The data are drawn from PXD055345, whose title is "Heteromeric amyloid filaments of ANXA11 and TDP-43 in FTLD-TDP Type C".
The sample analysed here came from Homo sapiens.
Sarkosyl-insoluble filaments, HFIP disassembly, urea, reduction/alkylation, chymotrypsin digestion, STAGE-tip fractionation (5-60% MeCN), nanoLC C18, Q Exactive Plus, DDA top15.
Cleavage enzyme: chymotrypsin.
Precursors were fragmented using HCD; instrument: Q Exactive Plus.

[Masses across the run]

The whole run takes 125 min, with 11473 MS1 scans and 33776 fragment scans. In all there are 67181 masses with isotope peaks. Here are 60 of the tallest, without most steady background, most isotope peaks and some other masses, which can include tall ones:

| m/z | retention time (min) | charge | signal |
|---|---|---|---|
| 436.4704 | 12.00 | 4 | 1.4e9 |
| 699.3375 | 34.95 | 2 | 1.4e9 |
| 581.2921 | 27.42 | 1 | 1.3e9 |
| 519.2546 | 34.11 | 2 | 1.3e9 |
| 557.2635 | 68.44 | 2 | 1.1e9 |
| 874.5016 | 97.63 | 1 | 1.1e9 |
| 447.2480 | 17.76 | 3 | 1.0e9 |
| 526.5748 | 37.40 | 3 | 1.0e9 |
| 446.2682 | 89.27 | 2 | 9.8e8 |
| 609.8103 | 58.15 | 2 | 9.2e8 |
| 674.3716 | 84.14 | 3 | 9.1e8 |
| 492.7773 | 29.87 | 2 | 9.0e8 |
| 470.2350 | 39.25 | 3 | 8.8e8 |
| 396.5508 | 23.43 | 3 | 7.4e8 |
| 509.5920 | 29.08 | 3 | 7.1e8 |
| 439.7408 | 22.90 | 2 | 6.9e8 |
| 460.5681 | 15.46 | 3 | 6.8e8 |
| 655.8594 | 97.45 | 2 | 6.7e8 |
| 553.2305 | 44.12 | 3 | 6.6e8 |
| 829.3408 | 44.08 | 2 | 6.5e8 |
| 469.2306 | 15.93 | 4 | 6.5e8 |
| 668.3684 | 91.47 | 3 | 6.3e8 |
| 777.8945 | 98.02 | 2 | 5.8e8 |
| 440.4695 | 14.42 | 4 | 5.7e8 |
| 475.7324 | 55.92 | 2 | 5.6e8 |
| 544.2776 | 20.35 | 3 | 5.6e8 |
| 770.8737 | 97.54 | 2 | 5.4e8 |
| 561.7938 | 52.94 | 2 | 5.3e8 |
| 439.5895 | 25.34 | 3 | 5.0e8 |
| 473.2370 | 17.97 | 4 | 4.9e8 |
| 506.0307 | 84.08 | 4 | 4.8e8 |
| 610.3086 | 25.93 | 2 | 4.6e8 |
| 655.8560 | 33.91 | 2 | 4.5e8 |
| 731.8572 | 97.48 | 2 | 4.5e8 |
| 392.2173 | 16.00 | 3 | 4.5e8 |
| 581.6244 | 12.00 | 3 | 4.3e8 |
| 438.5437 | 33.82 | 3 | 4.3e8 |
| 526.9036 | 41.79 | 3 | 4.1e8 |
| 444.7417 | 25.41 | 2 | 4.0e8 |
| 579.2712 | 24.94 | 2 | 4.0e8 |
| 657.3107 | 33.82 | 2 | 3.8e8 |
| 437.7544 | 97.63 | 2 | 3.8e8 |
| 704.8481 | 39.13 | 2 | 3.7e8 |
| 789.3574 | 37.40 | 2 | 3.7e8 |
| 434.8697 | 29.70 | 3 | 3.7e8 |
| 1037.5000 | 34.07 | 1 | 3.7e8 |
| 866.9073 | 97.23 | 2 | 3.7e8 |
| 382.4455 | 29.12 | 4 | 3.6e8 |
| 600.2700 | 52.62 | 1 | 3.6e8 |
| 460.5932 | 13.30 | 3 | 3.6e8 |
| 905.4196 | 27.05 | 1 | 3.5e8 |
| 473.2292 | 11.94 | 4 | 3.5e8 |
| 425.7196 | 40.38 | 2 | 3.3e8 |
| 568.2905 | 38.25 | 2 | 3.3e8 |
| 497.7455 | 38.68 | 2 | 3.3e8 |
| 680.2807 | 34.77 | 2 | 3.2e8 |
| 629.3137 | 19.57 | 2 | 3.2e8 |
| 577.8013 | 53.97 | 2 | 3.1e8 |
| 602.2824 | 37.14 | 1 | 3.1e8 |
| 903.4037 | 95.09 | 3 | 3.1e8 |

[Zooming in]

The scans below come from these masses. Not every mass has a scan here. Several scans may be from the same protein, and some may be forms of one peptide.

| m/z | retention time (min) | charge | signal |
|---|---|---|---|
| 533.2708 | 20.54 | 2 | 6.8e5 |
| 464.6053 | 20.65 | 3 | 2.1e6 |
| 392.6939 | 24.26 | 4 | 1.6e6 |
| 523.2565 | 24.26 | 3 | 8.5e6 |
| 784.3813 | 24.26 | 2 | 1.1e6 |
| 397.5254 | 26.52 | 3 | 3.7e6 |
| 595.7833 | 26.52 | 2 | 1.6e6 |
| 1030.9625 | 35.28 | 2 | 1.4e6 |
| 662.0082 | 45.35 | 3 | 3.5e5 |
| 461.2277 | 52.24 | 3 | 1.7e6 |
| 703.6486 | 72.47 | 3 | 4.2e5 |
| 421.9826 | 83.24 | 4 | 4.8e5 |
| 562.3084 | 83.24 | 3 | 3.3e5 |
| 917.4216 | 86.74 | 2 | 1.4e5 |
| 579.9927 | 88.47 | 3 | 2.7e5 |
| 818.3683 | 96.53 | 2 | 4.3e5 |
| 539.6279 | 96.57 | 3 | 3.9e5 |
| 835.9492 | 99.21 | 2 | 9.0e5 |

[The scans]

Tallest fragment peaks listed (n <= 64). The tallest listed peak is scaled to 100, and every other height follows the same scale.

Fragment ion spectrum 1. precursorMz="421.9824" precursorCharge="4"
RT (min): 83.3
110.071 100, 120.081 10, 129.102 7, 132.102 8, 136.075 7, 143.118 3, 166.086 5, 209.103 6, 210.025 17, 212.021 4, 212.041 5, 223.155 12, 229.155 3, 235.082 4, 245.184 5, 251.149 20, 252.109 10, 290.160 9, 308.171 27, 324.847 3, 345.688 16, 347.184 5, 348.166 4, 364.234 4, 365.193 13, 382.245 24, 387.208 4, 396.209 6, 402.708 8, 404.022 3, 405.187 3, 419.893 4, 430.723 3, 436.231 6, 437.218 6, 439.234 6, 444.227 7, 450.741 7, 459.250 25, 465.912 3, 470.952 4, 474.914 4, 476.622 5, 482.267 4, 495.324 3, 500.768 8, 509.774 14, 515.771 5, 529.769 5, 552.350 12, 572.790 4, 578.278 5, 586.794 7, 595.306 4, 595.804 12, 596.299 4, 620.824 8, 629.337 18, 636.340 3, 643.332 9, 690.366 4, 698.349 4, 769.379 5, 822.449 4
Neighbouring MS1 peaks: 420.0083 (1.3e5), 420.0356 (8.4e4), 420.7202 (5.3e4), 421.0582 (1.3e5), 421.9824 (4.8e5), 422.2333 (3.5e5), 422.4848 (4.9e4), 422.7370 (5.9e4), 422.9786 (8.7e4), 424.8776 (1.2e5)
What it could be:
* INHAPRLDTDGIHLL - almost certain
Peaks accounted for: H immonium (110.071); y1 (132.102); internal HA (209.103); internal IH-28 (223.155); y2 (245.184); internal IH (251.149); internal NH (252.109); internal GIH (308.171); b3-18 (347.184); b3-17 (348.166); y3-18 (364.234); b3 (365.193); y3 (382.245); b4 (436.231); b8-17(2+) (450.741); b8(2+) (459.250); y4 (495.324); b9-18(2+) (500.768); b9(2+) (509.774); y5 (552.350); b11-18(2+) (586.794); b11(2+) (595.804); b12-18(2+) (643.332); internal PRLDTD (698.349)

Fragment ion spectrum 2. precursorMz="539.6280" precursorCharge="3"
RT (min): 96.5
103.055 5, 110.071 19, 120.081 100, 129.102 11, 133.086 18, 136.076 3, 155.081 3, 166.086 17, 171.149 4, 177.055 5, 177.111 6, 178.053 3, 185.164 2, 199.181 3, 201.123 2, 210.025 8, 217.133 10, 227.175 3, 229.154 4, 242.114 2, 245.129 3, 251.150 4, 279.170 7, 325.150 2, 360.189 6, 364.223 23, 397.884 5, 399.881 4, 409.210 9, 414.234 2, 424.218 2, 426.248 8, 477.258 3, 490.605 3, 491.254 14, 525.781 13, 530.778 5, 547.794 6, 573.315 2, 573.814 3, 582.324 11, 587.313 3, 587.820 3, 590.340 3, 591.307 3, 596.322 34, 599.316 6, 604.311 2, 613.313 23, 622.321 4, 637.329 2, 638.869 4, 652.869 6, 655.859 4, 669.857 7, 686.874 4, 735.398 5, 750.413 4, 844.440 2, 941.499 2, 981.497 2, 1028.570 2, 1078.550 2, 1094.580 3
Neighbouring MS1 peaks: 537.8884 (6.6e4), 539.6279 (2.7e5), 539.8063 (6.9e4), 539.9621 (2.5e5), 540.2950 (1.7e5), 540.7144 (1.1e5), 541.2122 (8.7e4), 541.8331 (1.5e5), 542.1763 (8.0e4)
What it could be:
* FPGSTVKEELHLIF - highly likely
Peaks accounted for: H immonium (110.071); F immonium (120.081); internal PG (155.081); y1 (166.086); internal LI-28 (199.181); internal TV (201.123); a2 (217.133); internal LI (227.175); internal PGS (242.114); b2 (245.129); internal LH (251.150); y2 (279.170); y13(3+) (490.605); b11-18(2+) (604.311); b11(2+) (613.313); b12(2+) (669.857); y12(2+) (686.874); y13(2+) (735.398); y8 (1028.570)

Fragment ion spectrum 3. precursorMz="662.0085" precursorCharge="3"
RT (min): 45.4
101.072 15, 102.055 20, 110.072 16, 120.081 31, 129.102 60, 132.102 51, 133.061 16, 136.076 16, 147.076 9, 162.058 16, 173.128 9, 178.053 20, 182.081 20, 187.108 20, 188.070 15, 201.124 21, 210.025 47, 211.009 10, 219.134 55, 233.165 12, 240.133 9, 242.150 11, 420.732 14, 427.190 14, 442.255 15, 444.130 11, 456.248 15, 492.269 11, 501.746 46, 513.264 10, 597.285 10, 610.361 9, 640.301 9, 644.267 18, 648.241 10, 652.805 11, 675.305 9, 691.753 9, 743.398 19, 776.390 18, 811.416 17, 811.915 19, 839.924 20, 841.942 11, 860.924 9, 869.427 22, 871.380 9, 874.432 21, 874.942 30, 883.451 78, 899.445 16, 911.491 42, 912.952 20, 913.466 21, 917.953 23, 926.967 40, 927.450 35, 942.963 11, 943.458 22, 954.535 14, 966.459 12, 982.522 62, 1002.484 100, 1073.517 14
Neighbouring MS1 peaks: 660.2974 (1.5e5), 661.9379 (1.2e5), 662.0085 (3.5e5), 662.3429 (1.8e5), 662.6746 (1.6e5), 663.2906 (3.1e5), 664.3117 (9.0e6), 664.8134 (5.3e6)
What it could be:
* VSDVRVSPAAPERQEGSSL - almost certain
Peaks accounted for: Q immonium (101.072); E immonium (102.055); y1 (132.102); b2 (187.108); y2-18 (201.124); y2 (219.134); internal PAA (240.133); b8(2+) (420.732); b9(2+) (456.248); y9(2+) (501.746); internal PERQE (640.301); b7 (743.398); y7 (776.390); b15(2+) (811.416); b15(2+) 13C (811.915); b16(2+) (839.924); y16(2+) (841.942); b17-18(2+) (874.432); b17-17(2+) (874.942); b17(2+) (883.451); y17(2+) (899.445); b9 (911.491); b18-18(2+) (917.953); b18(2+) (926.967); y18(2+) (942.963); y18(2+) 13C (943.458); a10 (954.535); b10 (982.522); y9 (1002.484); y10 (1073.517)

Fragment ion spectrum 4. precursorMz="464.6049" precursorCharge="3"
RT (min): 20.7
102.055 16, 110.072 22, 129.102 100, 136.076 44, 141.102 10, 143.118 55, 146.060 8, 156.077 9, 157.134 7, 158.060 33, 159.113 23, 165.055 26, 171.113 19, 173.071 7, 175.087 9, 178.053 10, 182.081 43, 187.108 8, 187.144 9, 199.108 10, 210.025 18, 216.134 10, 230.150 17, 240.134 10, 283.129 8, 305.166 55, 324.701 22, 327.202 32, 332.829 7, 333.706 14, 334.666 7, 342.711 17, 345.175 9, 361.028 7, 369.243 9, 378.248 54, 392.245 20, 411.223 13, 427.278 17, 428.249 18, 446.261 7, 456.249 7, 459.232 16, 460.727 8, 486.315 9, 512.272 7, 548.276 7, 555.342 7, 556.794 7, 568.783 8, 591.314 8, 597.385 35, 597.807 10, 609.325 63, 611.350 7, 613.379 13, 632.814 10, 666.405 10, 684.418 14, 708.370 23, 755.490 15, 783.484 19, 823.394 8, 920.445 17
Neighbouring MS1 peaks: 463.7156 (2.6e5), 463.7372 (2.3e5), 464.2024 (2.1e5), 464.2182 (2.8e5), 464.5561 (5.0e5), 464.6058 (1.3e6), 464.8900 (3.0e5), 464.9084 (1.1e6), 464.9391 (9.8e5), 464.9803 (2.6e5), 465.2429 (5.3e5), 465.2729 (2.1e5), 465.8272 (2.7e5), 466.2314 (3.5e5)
What it could be:
* GLARAKSVPTKTY - almost certain
Peaks accounted for: Y immonium (136.076); a2 (143.118); b2 (171.113); y1 (182.081); y2 (283.129); y5(2+) (305.166); internal PTK (327.202); b7-18(2+) (333.706); b7(2+) (342.711); b8(2+) (392.245); y3 (411.223); internal ARAK (427.278); internal PTKT (428.249); y4 (512.272); b11(2+) (555.342); y5-18 (591.314); b6 (597.385); y5 (609.325); y11(2+) (611.350); b7-18 (666.405); b7 (684.418); a8 (755.490); b8 (783.484)

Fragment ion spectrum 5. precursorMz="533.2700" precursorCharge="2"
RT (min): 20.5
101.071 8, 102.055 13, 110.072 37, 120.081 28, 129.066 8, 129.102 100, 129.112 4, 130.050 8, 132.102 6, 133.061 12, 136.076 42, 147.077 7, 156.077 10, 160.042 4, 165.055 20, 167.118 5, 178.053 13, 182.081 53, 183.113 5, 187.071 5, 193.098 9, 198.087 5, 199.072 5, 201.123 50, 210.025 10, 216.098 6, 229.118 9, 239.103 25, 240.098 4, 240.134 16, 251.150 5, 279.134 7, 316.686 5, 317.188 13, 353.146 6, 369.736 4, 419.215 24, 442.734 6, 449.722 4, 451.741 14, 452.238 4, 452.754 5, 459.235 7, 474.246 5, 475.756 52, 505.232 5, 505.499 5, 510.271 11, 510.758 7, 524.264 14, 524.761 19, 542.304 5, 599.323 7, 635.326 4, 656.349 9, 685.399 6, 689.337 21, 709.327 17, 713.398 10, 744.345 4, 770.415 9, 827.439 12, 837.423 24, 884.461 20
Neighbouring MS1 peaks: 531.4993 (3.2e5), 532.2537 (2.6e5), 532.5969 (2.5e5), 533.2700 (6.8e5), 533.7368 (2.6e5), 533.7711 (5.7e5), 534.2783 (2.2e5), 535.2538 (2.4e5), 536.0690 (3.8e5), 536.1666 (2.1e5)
What it could be:
* DLKREAGGGY - almost certain
Peaks accounted for: internal AG-28 (101.071); E immonium (102.055); internal AG (129.066); R immonium (129.112); Y immonium (136.076); y1 (182.081); a2 (201.123); b2 (229.118); y2 (239.103); y4 (353.146); y8(2+) (419.215); b9(2+) (442.734); y9(2+) (475.756); prec-18(2+) (524.264); prec-17(2+) (524.761); a6 (685.399); y7 (709.327); b6 (713.398); b7 (770.415); b8 (827.439); y8 (837.423); b9 (884.461)

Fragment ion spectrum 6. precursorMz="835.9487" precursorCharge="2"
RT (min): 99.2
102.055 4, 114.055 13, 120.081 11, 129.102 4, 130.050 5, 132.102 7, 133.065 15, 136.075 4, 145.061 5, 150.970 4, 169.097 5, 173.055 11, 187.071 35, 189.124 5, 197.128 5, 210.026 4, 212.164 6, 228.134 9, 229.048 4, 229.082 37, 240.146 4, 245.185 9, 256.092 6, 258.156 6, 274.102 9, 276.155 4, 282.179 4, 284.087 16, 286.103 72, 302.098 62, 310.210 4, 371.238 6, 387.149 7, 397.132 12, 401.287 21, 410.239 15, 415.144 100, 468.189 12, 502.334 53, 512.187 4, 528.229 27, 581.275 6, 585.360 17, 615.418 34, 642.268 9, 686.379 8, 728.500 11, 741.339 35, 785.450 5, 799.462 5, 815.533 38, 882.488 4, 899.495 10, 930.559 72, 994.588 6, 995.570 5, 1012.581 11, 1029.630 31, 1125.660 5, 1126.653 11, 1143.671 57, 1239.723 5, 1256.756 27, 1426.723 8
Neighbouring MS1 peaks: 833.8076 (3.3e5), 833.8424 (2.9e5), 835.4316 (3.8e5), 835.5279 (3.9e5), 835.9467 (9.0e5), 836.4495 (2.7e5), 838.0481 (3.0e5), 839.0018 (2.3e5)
What it could be:
* [Acetyl]-ADGELNVDSLITRLL - almost certain
Peaks accounted for: E immonium (102.055); b1 (114.055); y1 (132.102); internal DG-28 (145.061); internal DG (173.055); internal GE (187.071); internal LN (228.134); b2 (229.082); internal TR-18 (240.146); y2 (245.185); internal TR (258.156); internal DGE-18 (284.087); b3 (286.103); internal DGE (302.098); internal ITR (371.238); a4 (387.149); b4-18 (397.132); y3 (401.287); b4 (415.144); y4 (502.334); b5 (528.229); y5 (615.418); b6 (642.268); y6 (728.500); b7 (741.339); y7 (815.533); y8 (930.559); y9 (1029.630); y10-18 (1125.660); y10-17 (1126.653); y10 (1143.671); y11-17 (1239.723); y11 (1256.756); b13 (1426.723)

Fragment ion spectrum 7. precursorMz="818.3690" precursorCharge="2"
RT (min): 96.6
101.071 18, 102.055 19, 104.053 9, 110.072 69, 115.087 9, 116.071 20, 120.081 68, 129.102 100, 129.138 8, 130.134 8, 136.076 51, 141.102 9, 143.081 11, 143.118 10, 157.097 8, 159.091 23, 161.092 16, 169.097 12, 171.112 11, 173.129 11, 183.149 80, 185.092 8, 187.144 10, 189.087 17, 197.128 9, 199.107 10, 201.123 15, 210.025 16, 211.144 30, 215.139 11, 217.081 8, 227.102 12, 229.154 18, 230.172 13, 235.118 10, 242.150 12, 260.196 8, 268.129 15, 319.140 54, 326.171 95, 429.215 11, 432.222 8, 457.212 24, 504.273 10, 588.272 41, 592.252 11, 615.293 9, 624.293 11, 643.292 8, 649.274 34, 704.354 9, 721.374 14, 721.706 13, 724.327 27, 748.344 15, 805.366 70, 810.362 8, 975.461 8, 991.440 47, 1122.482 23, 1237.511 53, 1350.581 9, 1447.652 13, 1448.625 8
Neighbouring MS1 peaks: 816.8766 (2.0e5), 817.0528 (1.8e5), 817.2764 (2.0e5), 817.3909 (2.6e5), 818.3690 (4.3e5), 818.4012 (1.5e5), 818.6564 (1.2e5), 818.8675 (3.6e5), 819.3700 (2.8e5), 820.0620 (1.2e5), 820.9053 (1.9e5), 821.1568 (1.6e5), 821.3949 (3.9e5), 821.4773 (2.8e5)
What it could be:
* STPIDMWGVGC[Carbamidomethyl]IHY - almost certain
Peaks accounted for: M immonium (104.053); H immonium (110.072); Y immonium (136.076); W immonium (159.091); a2 (161.092); b2 (189.087); b3-18 (268.129); y2 (319.140); internal PID (326.171); y3 (432.222); internal PIDM (457.212); y4 (592.252); internal PIDMW (643.292); y5 (649.274); y12(2+) (724.327); y6 (748.344); y7 (805.366); y8 (991.440); y9 (1122.482); y10 (1237.511); y11 (1350.581); y12 (1447.652)

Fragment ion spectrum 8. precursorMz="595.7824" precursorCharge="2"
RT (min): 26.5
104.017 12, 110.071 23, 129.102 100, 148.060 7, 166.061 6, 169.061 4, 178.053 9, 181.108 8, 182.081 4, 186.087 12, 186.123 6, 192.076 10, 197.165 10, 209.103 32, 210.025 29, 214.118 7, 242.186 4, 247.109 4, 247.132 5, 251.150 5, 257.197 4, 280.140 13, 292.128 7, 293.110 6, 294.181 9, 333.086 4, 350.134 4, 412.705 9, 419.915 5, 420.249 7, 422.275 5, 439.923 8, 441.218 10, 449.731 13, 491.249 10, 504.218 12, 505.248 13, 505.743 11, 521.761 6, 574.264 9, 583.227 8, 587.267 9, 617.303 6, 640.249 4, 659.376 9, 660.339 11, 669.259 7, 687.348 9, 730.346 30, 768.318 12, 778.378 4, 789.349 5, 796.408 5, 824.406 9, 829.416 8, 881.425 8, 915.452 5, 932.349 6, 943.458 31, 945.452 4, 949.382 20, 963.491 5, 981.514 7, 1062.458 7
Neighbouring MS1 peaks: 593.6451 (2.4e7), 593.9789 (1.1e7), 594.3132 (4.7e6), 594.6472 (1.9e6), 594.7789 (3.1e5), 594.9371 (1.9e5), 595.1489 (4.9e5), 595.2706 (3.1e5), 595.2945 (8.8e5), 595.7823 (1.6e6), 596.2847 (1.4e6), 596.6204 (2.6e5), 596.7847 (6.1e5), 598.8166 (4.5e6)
What it could be:
* KIC[Carbamidomethyl]GDIHGQY - almost certain
Peaks accounted for: H immonium (110.071); y1 (182.081); b2 (242.186); y2-18 (292.128); y2-17 (293.110); internal C[Carbamidomethyl]GD (333.086); y3-17 (350.134); b7(2+) (412.705); b8(2+) (441.218); y4 (504.218); b9(2+) (505.248); b5 (574.264); prec-17(2+) (587.267); y5 (617.303); b6 (687.348); y7 (789.349); a7 (796.408); b7 (824.406); b8 (881.425); y8-17 (932.349); y8 (949.382); y9 (1062.458)

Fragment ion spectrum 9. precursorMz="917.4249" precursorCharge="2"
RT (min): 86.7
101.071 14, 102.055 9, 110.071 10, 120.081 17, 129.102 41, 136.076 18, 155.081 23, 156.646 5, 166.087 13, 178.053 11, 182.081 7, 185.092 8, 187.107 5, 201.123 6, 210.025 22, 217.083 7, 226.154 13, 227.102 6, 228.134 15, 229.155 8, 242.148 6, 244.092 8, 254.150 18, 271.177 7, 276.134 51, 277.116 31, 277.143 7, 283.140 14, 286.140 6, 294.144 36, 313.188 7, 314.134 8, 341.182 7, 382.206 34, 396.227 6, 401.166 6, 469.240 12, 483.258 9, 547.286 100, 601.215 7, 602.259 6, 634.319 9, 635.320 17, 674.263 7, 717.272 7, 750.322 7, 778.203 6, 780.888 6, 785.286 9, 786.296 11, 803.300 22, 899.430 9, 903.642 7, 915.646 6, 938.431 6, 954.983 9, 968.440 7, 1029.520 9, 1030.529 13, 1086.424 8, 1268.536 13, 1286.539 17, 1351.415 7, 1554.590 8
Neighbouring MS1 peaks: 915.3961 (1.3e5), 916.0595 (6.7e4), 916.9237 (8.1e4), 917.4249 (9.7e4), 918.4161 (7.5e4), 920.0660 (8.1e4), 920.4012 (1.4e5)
What it could be:
* SPTDSGEEPGQ[Deamidated]LSPGVQF with an M+1 precursor - more likely than not
* SPTDSGEEPGQLSPGVQF with an M+2 precursor - less likely
Fragments explained for the leading candidate: Q immonium (101.071); E immonium (102.055); F immonium (120.081); y1 (166.087); b2 (185.092); internal PGV (254.150); y2-18 (276.134); y2-17 (277.116); b3 (286.140); y2 (294.144); internal PTD (314.134); internal SPGV (341.182); internal PGVQ (382.206); b4 (401.166); y5 (547.286); y6 (634.319); y6 13C (635.320); b7 (674.263); b8-18 (785.286); b8-18 13C (786.296); b8 (803.300); y10 (1030.529); b11 (1086.424); b13-18 (1268.536); b13 (1286.539)

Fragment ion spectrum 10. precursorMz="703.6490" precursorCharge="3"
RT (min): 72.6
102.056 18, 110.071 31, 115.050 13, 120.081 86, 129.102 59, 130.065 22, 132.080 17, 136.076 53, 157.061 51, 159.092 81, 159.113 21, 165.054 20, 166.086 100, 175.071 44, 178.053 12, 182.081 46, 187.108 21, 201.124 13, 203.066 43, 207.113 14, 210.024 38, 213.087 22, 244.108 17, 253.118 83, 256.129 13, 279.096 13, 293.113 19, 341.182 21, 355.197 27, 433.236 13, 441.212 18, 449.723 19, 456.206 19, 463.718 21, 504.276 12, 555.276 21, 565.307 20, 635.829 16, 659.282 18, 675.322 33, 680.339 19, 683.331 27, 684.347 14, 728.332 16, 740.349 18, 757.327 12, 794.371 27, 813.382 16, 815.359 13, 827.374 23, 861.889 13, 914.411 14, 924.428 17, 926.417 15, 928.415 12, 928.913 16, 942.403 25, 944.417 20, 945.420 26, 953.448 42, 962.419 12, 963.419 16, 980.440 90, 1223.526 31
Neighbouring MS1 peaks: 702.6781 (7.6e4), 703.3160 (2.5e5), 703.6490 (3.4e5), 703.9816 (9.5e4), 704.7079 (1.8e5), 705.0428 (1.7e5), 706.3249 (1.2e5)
What it could be:
* SDPDKDVQGWGENDRGVSF with an M+1 precursor - almost certain
Peaks accounted for: E immonium (102.056); F immonium (120.081); W immonium (159.092); internal VS-28 (159.113); y1 (166.086); a2 (175.071); internal VS (187.108); b2 (203.066); internal DP (213.087); internal GW (244.108); y2 (253.118); internal PDK (341.182); internal DPDK (456.206); internal PDKDV (555.276); y5 (565.307); y6 (680.339); internal PDKDVQ (683.331); b7 (757.327); y7 (794.371); b17(2+) (928.415); b17(2+) 13C (928.913); b9 (942.403); y17-18(2+) (944.417); y17(2+) (953.448); y9-18 (962.419); y9-17 (963.419); y9 (980.440); y11 (1223.526)

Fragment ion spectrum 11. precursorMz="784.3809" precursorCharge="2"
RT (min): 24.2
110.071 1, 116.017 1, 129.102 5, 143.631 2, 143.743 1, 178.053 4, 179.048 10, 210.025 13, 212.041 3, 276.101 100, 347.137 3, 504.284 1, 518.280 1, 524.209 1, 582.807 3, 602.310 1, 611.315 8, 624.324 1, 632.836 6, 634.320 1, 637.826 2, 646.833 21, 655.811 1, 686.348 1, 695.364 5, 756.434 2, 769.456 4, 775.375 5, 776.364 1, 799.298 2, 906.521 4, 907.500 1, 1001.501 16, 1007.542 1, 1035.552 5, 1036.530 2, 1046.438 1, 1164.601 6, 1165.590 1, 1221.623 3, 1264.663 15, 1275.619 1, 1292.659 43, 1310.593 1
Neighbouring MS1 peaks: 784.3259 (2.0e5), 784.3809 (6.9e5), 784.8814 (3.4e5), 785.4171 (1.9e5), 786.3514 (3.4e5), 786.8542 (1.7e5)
What it could be:
* KEIRLEHEEGAPC[Carbamidomethyl] - almost certain
Peaks accounted for: H immonium (110.071); y1 (179.048); y2 (276.101); y3 (347.137); b8(2+) (518.280); b9(2+) (582.807); b10-18(2+) (602.310); b10(2+) (611.315); b11-18(2+) (637.826); b11(2+) (646.833); y11(2+) (655.811); b12-18(2+) (686.348); b12(2+) (695.364); b6 (769.456); prec-18(2+) (775.375); y7 (799.298); b7 (906.521); b8 (1035.552); b9 (1164.601); b10 (1221.623); a11 (1264.663); b11 (1292.659)

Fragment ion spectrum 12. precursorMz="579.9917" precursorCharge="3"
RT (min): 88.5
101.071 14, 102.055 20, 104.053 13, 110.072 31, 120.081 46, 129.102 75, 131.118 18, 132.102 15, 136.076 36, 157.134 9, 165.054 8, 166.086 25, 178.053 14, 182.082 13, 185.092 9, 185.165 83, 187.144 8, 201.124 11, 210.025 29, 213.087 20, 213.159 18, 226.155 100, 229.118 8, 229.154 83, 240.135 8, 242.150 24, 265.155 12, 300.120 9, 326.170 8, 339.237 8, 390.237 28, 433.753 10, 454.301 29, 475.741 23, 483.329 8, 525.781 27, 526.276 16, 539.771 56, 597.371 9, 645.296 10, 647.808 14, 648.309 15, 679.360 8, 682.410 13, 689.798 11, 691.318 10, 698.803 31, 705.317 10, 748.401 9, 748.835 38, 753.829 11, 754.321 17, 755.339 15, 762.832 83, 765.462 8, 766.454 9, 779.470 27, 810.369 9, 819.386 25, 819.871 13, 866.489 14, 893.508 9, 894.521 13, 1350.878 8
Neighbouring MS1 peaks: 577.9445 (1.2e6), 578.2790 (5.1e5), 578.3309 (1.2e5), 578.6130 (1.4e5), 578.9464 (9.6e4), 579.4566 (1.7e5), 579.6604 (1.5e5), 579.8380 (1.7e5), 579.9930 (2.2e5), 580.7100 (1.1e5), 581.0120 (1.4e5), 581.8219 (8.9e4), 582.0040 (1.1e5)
What it could be:
* LQKLQMESPDLPKPL with an M+1 precursor - almost certain
Peaks accounted for: Q immonium (101.071); E immonium (102.055); M immonium (104.053); y1 (132.102); y2 (229.154); b2 (242.150); y3-18 (339.237); y7(2+) (390.237); y8(2+) (433.753); y4 (454.301); b4 (483.329); y6 (682.410); y13(2+) (748.401); y7 (779.470); y8 (866.489)

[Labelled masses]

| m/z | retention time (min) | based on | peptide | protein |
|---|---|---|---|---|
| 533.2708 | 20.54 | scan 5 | DLKREAGGGY | MCAM |
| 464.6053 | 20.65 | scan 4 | GLARAKSVPTKTY | CDK18 (or a close relative) |
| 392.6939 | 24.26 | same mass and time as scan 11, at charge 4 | KEIRLEHEEGAPC[Carbamidomethyl] | CDK18 (or a close relative) |
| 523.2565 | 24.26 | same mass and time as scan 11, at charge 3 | KEIRLEHEEGAPC[Carbamidomethyl] | CDK18 (or a close relative) |
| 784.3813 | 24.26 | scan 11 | KEIRLEHEEGAPC[Carbamidomethyl] | CDK18 (or a close relative) |
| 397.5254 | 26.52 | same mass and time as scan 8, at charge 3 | KIC[Carbamidomethyl]GDIHGQY | PPP1CB (or a close relative) |
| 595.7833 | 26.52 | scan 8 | KIC[Carbamidomethyl]GDIHGQY | PPP1CB (or a close relative) |
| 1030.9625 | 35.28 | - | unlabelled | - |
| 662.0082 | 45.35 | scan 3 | VSDVRVSPAAPERQEGSSL | MCAM |
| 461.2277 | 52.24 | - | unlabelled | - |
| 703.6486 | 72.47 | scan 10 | SDPDKDVQGWGENDRGVSF with an M+1 precursor | PPP1CB (or a close relative) |
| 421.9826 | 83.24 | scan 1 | INHAPRLDTDGIHLL | CDK18 |
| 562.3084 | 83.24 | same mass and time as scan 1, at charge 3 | INHAPRLDTDGIHLL | CDK18 |
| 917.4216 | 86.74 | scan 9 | SPTDSGEEPGQ[Deamidated]LSPGVQF with an M+1 precursor (uncertain) | CDK18 |
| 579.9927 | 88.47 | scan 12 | LQKLQMESPDLPKPL with an M+1 precursor | CDK18 |
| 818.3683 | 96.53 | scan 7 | STPIDMWGVGC[Carbamidomethyl]IHY | CDK18 |
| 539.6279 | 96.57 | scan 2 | FPGSTVKEELHLIF | CDK18 |
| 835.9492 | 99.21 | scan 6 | [Acetyl]-ADGELNVDSLITRLL | PPP1CB |

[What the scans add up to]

- Scans 1, 2, 4, 7, 9, 11 and 12: 7 peptides of Cyclin-dependent kinase 18 (CDK18, Q07002). These scans cover residues 62-79, 110-124, 173-185, 285-297, 319-332, 341-354 and 388-402 of its 474 residues. 2 of the peptides could also come from a close relative.
- Scans 3 and 5: 2 peptides of Cell surface glycoprotein MUC18 (MCAM, P43121). These scans cover residues 343-361 and 396-405 of its 646 residues.
- Scans 6, 8 and 10: 3 peptides of Serine/threonine-protein phosphatase PP1-beta catalytic subunit (PPP1CB, P62140). These scans cover residues 2-16, 59-68 and 206-224 of its 327 residues. 2 of the peptides could also come from a close relative.